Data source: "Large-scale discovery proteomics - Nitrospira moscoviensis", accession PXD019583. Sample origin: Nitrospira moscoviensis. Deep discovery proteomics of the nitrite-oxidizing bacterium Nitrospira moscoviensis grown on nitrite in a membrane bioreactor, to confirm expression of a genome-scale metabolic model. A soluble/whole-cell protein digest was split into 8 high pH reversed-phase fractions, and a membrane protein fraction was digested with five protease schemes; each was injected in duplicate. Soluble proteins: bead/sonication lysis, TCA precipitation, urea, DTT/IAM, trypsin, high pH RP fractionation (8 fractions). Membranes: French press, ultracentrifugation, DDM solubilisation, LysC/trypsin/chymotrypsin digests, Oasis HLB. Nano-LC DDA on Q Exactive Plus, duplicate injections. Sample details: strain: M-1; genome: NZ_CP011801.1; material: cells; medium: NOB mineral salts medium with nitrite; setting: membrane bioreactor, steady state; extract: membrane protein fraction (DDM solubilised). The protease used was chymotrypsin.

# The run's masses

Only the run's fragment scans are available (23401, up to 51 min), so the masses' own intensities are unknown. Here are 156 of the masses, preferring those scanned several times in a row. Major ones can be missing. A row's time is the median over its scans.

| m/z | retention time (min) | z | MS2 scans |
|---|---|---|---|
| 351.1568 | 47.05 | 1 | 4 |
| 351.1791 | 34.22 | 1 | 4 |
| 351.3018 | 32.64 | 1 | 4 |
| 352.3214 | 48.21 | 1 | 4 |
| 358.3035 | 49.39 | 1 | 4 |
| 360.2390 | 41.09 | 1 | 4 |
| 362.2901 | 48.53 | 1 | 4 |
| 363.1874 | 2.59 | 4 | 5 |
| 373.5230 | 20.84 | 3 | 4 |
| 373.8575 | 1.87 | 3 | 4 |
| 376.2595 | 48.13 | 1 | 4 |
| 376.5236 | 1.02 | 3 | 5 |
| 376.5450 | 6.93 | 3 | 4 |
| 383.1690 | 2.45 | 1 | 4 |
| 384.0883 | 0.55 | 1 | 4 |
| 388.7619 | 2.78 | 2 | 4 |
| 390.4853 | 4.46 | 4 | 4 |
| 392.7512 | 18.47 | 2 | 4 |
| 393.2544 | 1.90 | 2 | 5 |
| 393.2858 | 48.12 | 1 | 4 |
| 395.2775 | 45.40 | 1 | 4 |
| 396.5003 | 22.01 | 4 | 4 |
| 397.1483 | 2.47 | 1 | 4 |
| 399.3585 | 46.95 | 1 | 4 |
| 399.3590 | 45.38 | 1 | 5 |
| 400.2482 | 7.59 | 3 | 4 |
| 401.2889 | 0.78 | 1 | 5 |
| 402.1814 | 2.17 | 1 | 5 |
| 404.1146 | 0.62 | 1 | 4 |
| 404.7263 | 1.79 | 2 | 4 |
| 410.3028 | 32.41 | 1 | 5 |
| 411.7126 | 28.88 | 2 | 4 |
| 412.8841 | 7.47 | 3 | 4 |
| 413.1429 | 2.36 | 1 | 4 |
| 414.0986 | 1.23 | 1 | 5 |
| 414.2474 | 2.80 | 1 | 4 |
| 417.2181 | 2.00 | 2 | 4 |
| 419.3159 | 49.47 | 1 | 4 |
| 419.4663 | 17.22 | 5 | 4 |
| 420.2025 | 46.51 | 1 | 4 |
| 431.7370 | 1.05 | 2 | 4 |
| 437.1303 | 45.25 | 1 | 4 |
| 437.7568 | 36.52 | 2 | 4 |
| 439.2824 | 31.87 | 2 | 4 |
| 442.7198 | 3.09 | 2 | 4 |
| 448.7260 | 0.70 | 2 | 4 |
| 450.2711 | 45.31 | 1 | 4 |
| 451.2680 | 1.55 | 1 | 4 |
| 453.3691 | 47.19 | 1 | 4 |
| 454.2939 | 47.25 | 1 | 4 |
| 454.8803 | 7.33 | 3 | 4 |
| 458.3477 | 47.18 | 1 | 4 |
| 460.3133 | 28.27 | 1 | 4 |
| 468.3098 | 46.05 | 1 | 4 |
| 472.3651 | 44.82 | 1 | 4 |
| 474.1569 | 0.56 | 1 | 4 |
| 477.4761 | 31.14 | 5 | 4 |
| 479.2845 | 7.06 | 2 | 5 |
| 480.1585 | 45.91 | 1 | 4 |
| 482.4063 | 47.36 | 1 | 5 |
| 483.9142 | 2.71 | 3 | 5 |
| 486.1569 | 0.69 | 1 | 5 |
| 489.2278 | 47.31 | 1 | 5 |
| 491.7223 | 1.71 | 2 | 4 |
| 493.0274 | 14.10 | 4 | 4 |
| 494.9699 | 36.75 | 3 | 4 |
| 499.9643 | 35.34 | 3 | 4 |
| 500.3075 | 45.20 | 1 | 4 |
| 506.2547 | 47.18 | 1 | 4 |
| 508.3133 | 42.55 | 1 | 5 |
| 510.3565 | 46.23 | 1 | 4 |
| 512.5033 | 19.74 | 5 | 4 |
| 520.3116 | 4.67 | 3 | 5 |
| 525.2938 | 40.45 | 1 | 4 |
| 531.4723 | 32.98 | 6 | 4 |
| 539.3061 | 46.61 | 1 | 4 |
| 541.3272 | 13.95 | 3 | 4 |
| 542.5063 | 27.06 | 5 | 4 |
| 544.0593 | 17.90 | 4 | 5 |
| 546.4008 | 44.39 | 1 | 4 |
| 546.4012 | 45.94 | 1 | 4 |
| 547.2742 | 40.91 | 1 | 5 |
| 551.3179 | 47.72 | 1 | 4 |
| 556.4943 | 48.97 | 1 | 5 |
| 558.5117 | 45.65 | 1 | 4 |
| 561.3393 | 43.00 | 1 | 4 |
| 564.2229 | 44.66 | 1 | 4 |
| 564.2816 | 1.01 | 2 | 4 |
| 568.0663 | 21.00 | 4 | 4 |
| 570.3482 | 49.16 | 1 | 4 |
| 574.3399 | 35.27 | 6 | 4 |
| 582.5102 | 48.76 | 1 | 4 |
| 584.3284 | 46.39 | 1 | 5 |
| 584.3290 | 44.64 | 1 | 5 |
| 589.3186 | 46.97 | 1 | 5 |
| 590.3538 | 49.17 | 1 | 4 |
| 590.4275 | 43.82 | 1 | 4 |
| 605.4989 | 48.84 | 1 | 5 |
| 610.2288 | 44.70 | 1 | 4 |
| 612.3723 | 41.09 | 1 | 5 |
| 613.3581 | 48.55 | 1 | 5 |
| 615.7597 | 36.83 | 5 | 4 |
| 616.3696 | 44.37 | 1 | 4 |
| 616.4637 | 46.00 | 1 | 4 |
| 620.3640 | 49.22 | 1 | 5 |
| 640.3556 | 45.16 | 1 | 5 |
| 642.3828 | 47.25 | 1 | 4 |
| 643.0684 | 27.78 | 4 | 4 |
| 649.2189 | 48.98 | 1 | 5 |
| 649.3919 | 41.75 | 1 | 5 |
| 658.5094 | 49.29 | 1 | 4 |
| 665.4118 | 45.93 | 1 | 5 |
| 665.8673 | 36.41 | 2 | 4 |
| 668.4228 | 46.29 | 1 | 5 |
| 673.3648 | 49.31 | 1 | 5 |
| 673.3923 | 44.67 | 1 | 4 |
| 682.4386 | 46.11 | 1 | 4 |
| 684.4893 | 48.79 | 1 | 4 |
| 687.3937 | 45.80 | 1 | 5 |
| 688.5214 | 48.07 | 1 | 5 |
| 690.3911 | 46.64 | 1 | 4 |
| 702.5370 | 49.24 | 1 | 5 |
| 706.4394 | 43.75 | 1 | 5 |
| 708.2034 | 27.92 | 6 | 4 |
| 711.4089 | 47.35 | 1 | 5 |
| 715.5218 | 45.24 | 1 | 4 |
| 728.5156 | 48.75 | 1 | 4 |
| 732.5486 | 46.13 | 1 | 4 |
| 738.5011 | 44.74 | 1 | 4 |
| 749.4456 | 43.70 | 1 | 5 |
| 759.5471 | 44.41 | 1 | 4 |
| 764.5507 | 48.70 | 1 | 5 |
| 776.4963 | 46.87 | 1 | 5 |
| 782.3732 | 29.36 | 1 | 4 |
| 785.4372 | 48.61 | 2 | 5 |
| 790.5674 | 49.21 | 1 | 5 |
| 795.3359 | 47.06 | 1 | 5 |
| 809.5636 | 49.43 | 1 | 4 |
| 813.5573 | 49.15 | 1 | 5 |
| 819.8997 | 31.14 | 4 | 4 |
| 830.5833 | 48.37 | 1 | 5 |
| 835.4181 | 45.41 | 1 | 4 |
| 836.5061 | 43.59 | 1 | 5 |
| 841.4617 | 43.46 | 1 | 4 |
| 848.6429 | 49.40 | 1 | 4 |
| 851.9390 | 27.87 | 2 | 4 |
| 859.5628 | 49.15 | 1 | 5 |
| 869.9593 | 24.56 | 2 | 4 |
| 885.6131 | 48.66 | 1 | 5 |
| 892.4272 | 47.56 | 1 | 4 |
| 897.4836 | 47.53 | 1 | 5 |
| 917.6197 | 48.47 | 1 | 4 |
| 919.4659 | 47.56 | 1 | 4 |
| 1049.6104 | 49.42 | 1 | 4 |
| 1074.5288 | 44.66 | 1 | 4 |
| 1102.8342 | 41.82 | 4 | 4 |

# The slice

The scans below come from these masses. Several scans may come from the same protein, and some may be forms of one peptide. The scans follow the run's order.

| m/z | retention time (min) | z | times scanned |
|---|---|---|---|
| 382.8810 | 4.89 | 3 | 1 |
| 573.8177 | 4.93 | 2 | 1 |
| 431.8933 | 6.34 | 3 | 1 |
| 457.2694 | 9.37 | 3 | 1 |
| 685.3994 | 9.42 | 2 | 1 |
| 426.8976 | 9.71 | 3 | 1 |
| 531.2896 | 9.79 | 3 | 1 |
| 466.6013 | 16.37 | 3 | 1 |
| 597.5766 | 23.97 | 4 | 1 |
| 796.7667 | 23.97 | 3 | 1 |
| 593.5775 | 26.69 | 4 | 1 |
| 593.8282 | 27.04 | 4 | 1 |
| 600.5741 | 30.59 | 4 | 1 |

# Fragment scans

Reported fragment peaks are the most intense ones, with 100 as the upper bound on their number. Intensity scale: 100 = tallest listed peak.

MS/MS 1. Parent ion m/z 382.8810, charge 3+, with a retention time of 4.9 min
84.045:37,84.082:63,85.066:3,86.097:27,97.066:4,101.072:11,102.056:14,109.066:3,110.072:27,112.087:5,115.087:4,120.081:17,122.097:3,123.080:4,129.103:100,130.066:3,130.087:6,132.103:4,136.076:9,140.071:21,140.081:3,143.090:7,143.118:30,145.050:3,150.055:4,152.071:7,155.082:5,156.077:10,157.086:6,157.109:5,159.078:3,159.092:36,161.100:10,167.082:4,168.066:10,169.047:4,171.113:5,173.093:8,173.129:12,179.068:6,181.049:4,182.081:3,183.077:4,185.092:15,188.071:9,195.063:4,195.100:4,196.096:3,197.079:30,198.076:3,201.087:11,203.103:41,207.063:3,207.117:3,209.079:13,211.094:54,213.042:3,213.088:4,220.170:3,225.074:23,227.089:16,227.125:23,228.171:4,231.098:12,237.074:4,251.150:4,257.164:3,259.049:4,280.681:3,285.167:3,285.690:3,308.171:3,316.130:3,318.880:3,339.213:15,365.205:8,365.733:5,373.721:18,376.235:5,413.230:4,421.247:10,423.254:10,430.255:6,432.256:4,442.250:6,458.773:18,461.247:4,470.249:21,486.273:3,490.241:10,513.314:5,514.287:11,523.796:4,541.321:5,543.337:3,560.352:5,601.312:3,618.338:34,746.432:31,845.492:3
Ions assigned: 84.045: immonium E-H2O, 84.082: immonium K-NH3, 102.056: immonium E, 112.087: immonium R-NH3, 159.092: immonium W, 203.103: a2, 213.088: b2-H2O, 231.098: b2, 316.130: y2-H2O, 365.205: y5-NH3++, 373.721: y5++, 423.254: y6++, 458.773: y7++, 490.241: y3, 514.287: y8-H2O++, 601.312: y4-NH3, 618.338: y4, 746.432: y5
Best hit: TEAVKKREW, probability 99%
Protein: Small ribosomal subunit protein uS17 (rpsQ, A0A0K2G9L5)

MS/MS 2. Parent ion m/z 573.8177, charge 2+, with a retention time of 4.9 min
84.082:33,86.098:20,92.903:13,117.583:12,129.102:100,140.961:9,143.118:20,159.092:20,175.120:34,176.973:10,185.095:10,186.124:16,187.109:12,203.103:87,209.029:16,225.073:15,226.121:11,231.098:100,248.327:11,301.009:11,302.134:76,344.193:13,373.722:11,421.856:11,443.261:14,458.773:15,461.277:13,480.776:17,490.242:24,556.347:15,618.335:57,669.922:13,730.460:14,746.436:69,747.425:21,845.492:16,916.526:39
Same neutral mass as scan 1, at another charge and at about the same time. Shared peaks include that scan's b2, y3, y4, y5, y5++ and y7++.
Ions assigned: 84.082: immonium K-NH3, 159.092: immonium W, 203.103: a2, 231.098: b2, 302.134: b3, 373.722: y5++, 458.773: y7++, 490.242: y3, 618.335: y4, 746.436: y5, 845.492: y6, 916.526: y7
Best hit: TEAVKKREW, probability 99%
Protein: Small ribosomal subunit protein uS17 (rpsQ, A0A0K2G9L5)

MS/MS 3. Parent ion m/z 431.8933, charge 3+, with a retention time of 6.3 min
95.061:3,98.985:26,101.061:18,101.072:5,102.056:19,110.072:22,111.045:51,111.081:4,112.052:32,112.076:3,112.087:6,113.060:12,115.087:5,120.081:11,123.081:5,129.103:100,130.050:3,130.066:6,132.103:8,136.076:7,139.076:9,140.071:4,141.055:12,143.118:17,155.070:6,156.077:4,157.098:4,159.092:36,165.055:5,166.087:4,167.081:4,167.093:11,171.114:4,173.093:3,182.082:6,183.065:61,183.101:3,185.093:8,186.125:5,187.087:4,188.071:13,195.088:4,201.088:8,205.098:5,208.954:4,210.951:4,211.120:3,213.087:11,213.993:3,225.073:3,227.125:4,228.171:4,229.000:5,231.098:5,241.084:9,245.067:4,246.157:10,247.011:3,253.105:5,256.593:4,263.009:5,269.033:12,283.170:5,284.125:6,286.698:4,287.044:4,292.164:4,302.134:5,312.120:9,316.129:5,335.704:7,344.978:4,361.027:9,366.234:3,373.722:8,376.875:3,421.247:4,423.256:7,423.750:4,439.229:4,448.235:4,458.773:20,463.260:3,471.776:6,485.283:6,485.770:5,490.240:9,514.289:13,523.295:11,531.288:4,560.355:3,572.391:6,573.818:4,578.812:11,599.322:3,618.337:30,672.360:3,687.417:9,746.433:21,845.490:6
Against scan 1, this peptide measures about 147.04 Da heavier. Recurring here: scan 1's y3, y4, y5, y5++, y6++ and y7++.
Ions assigned: 102.056: immonium E, 112.087: immonium R-NH3, 159.092: immonium W, 185.093: b2-CH4SO, 187.087: y1-H2O, 205.098: y1, 316.129: y2-H2O, 373.722: y5++, 423.256: y6++, 458.773: y7++, 490.240: y3, 514.289: y8-H2O++, 523.295: y8++, 573.818: y9++, 618.337: y4, 746.433: y5
Best hit: M(ox)TEAVKKREW, probability 99%
Protein: Small ribosomal subunit protein uS17 (rpsQ, A0A0K2G9L5)

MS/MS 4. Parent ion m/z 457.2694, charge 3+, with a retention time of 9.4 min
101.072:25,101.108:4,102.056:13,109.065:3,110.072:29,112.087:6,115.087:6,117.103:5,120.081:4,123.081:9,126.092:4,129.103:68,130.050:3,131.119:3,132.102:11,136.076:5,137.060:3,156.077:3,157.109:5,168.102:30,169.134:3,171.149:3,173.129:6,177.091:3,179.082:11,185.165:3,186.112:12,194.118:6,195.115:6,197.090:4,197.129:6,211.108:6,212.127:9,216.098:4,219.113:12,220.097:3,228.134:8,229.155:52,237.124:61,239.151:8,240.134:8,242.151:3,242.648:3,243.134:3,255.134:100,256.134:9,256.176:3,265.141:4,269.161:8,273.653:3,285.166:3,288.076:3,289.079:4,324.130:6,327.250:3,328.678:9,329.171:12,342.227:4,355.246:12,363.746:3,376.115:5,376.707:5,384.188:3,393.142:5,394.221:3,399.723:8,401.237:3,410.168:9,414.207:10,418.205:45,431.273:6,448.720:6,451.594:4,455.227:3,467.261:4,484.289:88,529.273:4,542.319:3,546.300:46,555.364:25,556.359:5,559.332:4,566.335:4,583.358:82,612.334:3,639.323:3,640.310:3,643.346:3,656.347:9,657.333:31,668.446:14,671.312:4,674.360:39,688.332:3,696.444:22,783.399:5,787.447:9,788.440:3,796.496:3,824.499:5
Ions assigned: 101.072: immonium Q, 101.108: immonium K, 102.056: immonium E, 112.087: immonium R-NH3, 120.081: b2-NH3++, 239.151: b2-NH3, 242.648: b4++, 256.176: b2, 265.141: y5-NH3++, 273.653: y5++, 285.166: internal GRA, 327.250: a3, 328.678: y6-H2O++, 329.171: y6-NH3++, 342.227: internal KGR, 355.246: b3, 394.221: y7++, 418.205: y4, 451.594: parent-NH3+++, 467.261: b4-NH3, 484.289: b4, 529.273: y5-NH3, 546.300: y5, 555.364: a5, 566.335: b5-NH3, 583.358: b5, 656.347: y6-H2O, 657.333: y6-NH3, 668.446: a6, 674.360: y6, 696.444: b6, 787.447: y7, 824.499: b7
Best hit: RVVEVIQKGRAD, probability 99%
Protein: Small ribosomal subunit protein uS17 (rpsQ, A0A0K2G9L5)

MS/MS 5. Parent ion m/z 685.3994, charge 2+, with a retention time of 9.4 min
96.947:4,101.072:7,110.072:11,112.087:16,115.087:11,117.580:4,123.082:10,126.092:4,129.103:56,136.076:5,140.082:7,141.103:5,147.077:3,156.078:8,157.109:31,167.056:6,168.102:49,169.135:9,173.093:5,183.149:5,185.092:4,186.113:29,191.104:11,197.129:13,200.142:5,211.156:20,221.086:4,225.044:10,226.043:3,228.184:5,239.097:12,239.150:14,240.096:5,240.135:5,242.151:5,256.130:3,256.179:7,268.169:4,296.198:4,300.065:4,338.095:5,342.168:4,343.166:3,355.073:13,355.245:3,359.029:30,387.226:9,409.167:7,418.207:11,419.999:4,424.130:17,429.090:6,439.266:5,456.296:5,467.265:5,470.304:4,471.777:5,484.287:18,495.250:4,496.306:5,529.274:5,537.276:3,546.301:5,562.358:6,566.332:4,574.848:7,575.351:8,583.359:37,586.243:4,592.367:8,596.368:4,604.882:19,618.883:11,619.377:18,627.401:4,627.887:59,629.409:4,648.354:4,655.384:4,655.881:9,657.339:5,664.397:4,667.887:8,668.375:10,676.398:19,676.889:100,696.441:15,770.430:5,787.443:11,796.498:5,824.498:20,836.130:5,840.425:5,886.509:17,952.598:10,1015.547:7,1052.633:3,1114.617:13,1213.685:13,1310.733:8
Same neutral mass as scan 4, at another charge and at about the same time. Shared peaks include scan 4's b3, b4, b5, b6, b7, y4, y5 and y7.
Ions assigned: 101.072: immonium Q, 112.087: immonium R-NH3, 228.184: a2, 239.150: b2-NH3, 256.179: b2, 343.166: y3-H2O, 355.245: b3, 418.207: y4, 456.296: a4, 467.265: b4-NH3, 484.287: b4, 496.306: b9-H2O++, 529.274: y5-NH3, 546.301: y5, 566.332: b5-NH3, 574.848: b10-NH3++, 575.351: b10-NH3++ isotope, 583.359: b5, 618.883: b11++, 657.339: y6-NH3, 676.398: parent-H2O++, 676.889: parent-NH3++, 696.441: b6, 770.430: y7-NH3, 787.443: y7, 824.498: b7, 886.509: y8, 952.598: b8, 1015.547: y9, 1114.617: y10, 1213.685: y11
Best hit: RVVEVIQKGRAD, probability 99%
Protein: Small ribosomal subunit protein uS17 (rpsQ, A0A0K2G9L5)

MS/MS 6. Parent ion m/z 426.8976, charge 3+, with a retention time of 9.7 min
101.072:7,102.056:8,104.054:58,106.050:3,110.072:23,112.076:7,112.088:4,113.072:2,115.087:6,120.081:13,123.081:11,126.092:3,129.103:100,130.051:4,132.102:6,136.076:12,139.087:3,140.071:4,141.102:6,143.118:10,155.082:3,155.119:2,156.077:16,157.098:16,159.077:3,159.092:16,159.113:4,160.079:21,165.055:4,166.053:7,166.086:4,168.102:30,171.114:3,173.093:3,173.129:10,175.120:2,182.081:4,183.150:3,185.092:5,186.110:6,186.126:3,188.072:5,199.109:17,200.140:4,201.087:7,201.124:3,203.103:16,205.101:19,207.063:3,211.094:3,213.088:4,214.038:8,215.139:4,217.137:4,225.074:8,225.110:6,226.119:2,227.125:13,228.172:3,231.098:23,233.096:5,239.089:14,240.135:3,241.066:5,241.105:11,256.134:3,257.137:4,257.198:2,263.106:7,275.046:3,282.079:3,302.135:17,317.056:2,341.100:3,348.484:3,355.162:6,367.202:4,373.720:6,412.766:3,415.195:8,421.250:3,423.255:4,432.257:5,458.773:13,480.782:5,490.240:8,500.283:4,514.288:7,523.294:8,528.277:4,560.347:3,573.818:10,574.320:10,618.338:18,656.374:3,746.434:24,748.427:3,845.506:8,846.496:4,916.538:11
Ions assigned: 102.056: immonium E, 104.054: immonium M, 112.088: immonium R-NH3, 159.092: immonium W, 205.101: y1, 233.096: b2, 302.135: internal TEA, 373.720: y5++, 423.255: y6++, 458.773: y7++, 490.240: y3, 514.288: y8-H2O++, 523.294: y8++, 573.818: y9++, 574.320: y9++ isotope, 618.338: y4, 746.434: y5, 845.506: y6, 916.538: y7
Best hit: MTEAVKKREW picked at isotope +1, probability 99%
Protein: Small ribosomal subunit protein uS17 (rpsQ, A0A0K2G9L5)

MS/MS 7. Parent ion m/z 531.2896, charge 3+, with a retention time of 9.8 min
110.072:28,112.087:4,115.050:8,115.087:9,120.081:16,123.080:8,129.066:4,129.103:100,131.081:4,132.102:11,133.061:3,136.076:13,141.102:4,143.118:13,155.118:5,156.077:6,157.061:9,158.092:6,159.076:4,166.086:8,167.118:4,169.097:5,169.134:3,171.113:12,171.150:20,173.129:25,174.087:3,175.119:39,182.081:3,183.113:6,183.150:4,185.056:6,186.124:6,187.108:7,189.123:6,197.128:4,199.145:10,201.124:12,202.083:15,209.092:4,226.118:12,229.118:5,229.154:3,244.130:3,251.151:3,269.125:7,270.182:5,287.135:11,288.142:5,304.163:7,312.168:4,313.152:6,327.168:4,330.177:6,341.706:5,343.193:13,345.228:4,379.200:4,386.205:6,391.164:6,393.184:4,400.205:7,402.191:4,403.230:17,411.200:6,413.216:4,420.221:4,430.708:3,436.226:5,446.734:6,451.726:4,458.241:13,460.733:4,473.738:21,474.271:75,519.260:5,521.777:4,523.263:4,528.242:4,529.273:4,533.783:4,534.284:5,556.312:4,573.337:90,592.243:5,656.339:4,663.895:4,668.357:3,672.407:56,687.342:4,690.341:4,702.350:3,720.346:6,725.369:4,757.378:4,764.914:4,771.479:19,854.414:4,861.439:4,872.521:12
Ions assigned: 112.087: immonium R-NH3, 143.118: internal VA-CO, 158.092: y1-NH3, 171.113: internal VA, 171.150: internal VV-CO, 173.129: internal TV-CO, 174.087: a2, 175.119: y1, 183.113: internal TV-H2O, 185.056: b2-NH3, 199.145: internal VV, 201.124: internal TV, 202.083: b2, 229.118: internal VE, 244.130: internal DK, 270.182: internal VVA, 287.135: y2-NH3, 304.163: y2, 312.168: b3-H2O, 313.152: b3-NH3, 330.177: b3, 386.205: y3-NH3, 391.164: internal KM(ox)D, 402.191: b7-H2O++, 403.230: y3, 411.200: b7++, 413.216: b4-CH4SO, 451.726: b8-H2O++, 460.733: b8++, 474.271: y4, 519.260: internal KM(ox)DK, 528.242: b5-CH4SO, 556.312: y5-NH3, 573.337: y5, 592.243: b5, 656.339: b6-CH4SO, 672.407: y6, 720.346: b6, 771.479: y7, 872.521: y8
Best hit: SNKM(ox)DKTVVVAVER, probability 99%
Protein: Small ribosomal subunit protein uS17 (rpsQ, A0A0K2G9L5)

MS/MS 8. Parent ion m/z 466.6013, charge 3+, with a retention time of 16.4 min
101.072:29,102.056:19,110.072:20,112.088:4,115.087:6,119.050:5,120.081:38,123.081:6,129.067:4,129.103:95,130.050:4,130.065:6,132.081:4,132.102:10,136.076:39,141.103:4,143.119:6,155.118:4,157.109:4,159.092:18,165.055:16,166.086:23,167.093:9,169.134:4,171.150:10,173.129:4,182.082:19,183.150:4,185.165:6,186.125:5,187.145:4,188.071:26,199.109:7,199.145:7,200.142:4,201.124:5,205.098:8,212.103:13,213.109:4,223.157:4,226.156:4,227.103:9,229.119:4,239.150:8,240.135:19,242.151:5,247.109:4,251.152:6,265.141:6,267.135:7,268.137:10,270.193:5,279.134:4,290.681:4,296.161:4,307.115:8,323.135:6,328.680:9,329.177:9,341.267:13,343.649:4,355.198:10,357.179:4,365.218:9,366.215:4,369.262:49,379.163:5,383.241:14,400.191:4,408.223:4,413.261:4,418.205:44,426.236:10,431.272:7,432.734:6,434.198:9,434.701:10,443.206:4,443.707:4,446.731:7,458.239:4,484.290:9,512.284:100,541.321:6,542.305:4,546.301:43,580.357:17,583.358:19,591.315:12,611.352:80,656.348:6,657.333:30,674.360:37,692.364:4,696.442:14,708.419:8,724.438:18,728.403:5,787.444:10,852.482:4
Ions assigned: 101.072: immonium Q, 102.056: immonium E, 112.088: immonium R-NH3, 157.109: a1, 265.141: y5-NH3++, 328.680: y6-H2O++, 366.215: b3-NH3, 383.241: b3, 400.191: y4-H2O, 413.261: internal KGRA, 418.205: y4, 484.290: a4, 512.284: b4, 546.301: y5, 583.358: a5, 611.352: b5, 656.348: y6-H2O, 657.333: y6-NH3, 674.360: y6, 696.442: a6, 724.438: b6, 787.444: y7
Best hit: (fo)-RVVEVIQKGRAD, probability 50%
Protein: Small ribosomal subunit protein uS17 (rpsQ, A0A0K2G9L5), if the peptide is right

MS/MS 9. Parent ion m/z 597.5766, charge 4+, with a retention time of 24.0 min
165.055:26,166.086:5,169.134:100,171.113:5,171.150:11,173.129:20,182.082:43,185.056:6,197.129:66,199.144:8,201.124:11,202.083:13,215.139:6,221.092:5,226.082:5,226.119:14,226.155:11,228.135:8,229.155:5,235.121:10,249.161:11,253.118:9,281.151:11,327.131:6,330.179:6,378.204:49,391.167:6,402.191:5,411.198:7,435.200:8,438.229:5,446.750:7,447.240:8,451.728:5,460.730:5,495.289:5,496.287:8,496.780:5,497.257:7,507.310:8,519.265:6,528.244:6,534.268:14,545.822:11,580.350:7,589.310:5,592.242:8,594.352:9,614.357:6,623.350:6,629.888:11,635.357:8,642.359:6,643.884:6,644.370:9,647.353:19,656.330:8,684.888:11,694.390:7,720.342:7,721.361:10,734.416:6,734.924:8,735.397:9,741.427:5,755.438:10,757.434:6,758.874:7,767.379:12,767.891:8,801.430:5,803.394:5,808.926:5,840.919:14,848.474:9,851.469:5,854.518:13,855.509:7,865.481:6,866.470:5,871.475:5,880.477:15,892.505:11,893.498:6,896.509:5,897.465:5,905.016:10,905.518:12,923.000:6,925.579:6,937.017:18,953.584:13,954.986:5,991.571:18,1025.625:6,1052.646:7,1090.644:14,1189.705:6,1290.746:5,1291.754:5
Relative to scan 7, this peptide measures about 795.43 Da heavier. The peaks in common include scan 7's b2, b3, b5, b6, b7++ and b8++.
Ions assigned: 182.082: y1, 185.056: b2-NH3, 202.083: b2, 281.151: y2, 330.179: b3, 378.204: y3, 391.167: internal KM(ox)D, 402.191: b7-H2O++, 411.198: b7++, 451.728: b8-H2O++, 460.730: b8++, 519.265: internal KM(ox)DK, 528.244: b5-CH4SO, 592.242: b5, 635.357: y11++, 684.888: y12++, 720.342: b6, 734.416: y13++, 734.924: y13++ isotope, 871.475: b16-H2O++, 880.477: b16++, 937.017: b17++
Best hit: SNKM(ox)DKTVVVAVERSVIHPVY, probability 99%
Protein: Small ribosomal subunit protein uS17 (rpsQ, A0A0K2G9L5)

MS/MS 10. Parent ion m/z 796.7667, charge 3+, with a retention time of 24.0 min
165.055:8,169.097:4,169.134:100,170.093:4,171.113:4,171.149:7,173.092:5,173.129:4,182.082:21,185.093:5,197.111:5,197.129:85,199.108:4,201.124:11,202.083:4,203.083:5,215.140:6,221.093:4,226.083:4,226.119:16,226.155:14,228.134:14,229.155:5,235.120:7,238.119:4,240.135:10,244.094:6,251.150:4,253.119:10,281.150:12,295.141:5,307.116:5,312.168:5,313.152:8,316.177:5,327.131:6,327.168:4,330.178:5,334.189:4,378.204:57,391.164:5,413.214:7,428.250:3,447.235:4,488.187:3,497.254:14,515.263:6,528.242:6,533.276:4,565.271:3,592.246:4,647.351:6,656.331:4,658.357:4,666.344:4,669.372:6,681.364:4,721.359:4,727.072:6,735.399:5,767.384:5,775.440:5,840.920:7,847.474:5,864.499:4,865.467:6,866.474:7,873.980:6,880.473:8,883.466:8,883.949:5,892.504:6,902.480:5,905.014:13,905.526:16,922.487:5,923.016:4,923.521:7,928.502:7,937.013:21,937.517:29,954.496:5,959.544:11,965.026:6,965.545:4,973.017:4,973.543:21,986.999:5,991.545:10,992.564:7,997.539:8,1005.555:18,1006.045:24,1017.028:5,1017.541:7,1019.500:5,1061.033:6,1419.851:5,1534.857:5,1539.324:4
Ions assigned: 182.082: y1, 202.083: b2, 281.150: y2, 312.168: b3-H2O, 313.152: b3-NH3, 330.178: b3, 378.204: y3, 413.214: b4-CH4SO, 497.254: y4-H2O, 515.263: y4, 528.242: b5-CH4SO, 592.246: b5, 775.440: y14-NH3++, 880.473: b16++, 928.502: b17-NH3++, 937.013: b17++, 937.517: b17++ isotope, 1005.555: b18++
Best hit: SNKM(ox)DKTVVVAVERSVIHPVY picked at isotope +1, probability 90%
Protein: Small ribosomal subunit protein uS17 (rpsQ, A0A0K2G9L5)

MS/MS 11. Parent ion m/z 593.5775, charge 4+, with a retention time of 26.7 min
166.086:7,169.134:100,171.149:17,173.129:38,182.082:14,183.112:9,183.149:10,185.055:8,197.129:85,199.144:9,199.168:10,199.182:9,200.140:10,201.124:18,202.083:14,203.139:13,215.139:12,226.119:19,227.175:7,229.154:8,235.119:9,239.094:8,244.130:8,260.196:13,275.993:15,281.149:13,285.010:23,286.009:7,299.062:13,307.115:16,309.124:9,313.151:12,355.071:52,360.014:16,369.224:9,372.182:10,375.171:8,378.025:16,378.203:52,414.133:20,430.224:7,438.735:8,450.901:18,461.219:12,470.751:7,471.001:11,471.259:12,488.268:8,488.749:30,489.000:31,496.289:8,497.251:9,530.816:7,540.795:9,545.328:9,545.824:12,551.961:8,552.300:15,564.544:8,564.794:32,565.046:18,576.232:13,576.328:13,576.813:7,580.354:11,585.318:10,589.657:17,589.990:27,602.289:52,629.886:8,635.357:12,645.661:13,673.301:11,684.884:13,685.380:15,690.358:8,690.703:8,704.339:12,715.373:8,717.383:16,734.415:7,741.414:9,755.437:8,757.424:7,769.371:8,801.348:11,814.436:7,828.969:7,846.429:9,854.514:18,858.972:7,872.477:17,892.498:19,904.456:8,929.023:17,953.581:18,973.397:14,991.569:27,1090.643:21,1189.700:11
Against scan 9, this peptide measures about 16.00 Da lighter. Shared peaks include that scan's b2, y1, y2, y3, y11++, y12++ and y13++. Shifted by that mass, divided by the ion's charge: that scan's b6 to 704.339, b16++ to 872.477, b17++ to 929.023.
Ions assigned: 182.082: y1, 185.055: b2-NH3, 202.083: b2, 281.149: y2, 313.151: b3-NH3, 378.203: y3, 461.219: b4, 497.251: y4-H2O, 635.357: y11++, 684.884: y12++, 685.380: y12++ isotope, 704.339: b6, 734.415: y13++, 814.436: y7, 872.477: b16++, 904.456: b8, 929.023: b17++
Best hit: SNKMDKTVVVAVERSVIHPVY, probability 90%
Protein: Small ribosomal subunit protein uS17 (rpsQ, A0A0K2G9L5)

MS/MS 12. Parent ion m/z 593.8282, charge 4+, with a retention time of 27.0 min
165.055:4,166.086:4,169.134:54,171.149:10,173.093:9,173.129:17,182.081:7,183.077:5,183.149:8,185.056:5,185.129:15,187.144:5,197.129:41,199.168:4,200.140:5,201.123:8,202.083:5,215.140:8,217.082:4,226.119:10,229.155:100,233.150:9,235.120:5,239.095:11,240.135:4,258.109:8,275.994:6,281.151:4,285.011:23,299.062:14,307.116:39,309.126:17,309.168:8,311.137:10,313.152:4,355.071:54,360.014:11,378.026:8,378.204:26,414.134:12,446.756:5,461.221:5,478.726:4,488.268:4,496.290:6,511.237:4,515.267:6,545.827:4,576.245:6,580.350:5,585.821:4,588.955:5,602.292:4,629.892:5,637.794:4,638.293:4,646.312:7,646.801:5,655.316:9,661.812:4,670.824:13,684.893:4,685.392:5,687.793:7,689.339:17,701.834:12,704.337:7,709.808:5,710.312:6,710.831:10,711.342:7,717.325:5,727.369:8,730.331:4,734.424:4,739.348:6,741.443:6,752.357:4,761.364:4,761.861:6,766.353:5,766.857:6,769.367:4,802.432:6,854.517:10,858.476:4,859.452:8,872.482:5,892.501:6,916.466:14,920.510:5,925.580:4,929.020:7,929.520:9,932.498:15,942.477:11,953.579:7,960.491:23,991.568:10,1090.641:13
Ions assigned: 182.081: y1, 185.056: b2-NH3, 202.083: b2, 281.151: y2, 313.152: b3-NH3, 378.204: y3, 461.221: b4, 515.267: y4, 576.245: b5, 684.893: y12++, 685.392: y12++ isotope, 704.337: b6, 734.424: y13++, 872.482: b16++, 920.510: b17-NH3++, 929.020: b17++, 929.520: b17++ isotope
Best hit: SNKMDKTVVVAVERSVIHPVY picked at isotope +1, probability 90%
Protein: Small ribosomal subunit protein uS17 (rpsQ, A0A0K2G9L5)

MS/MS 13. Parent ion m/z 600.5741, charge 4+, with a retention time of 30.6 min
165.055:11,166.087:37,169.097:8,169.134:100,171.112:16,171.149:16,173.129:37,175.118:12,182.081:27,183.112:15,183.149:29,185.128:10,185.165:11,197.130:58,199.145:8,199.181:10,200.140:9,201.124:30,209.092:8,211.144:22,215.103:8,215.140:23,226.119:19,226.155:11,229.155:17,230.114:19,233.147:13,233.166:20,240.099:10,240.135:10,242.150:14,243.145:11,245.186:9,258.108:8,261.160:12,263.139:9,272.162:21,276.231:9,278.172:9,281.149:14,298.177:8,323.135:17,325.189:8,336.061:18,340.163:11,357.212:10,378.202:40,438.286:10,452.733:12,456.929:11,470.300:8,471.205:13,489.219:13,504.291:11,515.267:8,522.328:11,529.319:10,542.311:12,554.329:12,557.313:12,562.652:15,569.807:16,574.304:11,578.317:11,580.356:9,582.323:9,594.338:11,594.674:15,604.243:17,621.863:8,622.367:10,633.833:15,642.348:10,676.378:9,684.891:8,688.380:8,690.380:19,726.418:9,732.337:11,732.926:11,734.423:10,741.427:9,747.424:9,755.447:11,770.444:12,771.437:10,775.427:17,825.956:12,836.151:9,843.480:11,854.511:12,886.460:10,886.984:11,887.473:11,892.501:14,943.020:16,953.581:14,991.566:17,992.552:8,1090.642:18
Compared with scan 11, this peptide measures about 27.99 Da heavier. Recurring here: scan 11's y1, y2, y3, y12++ and y13++. Moved by the same mass, divided by the ion's charge: scan 11's b6 to 732.337, b16++ to 886.460, b17++ to 943.020.
Ions assigned: 182.081: y1, 263.139: y2-H2O, 281.149: y2, 340.163: b3-H2O, 378.202: y3, 456.929: y12+++, 471.205: b4-H2O, 489.219: b4, 515.267: y4, 604.243: b5, 642.348: b12-NH3++, 676.378: y12-NH3++, 684.891: y12++, 732.337: b6, 734.423: y13++, 775.427: y14-NH3++, 825.956: y15-NH3++, 886.460: b16++, 943.020: b17++
Best hit: (fo)-SNKMDKTVVVAVERSVIHPVY, probability 85%
Protein: Small ribosomal subunit protein uS17 (rpsQ, A0A0K2G9L5)

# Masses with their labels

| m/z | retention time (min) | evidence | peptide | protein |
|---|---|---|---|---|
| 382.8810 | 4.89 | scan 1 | TEAVKKREW | rpsQ |
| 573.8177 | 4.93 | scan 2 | TEAVKKREW | rpsQ |
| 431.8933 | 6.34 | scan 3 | M(ox)TEAVKKREW | rpsQ |
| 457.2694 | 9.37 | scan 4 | RVVEVIQKGRAD | rpsQ |
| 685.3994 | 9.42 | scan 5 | RVVEVIQKGRAD | rpsQ |
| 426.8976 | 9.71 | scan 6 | MTEAVKKREW picked at isotope +1 | rpsQ |
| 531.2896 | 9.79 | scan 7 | SNKM(ox)DKTVVVAVER | rpsQ |
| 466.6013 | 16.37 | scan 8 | (fo)-RVVEVIQKGRAD (only a guess) | rpsQ, if the peptide is right |
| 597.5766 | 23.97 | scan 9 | SNKM(ox)DKTVVVAVERSVIHPVY | rpsQ |
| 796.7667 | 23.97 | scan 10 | SNKM(ox)DKTVVVAVERSVIHPVY picked at isotope +1 | rpsQ |
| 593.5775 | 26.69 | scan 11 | SNKMDKTVVVAVERSVIHPVY | rpsQ |
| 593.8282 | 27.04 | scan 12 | SNKMDKTVVVAVERSVIHPVY picked at isotope +1 | rpsQ |
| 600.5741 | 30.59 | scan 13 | (fo)-SNKMDKTVVVAVERSVIHPVY | rpsQ |

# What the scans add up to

- Scans 1, 2, 3, 4, 5, 6, 7, 9, 10, 11, 12 and 13: 5 peptides of Small ribosomal subunit protein uS17 (rpsQ, A0A0K2G9L5). These scans cover residues 1-10, 16-36 and 76-87 of its 87 residues. Scan 8 may belong here too.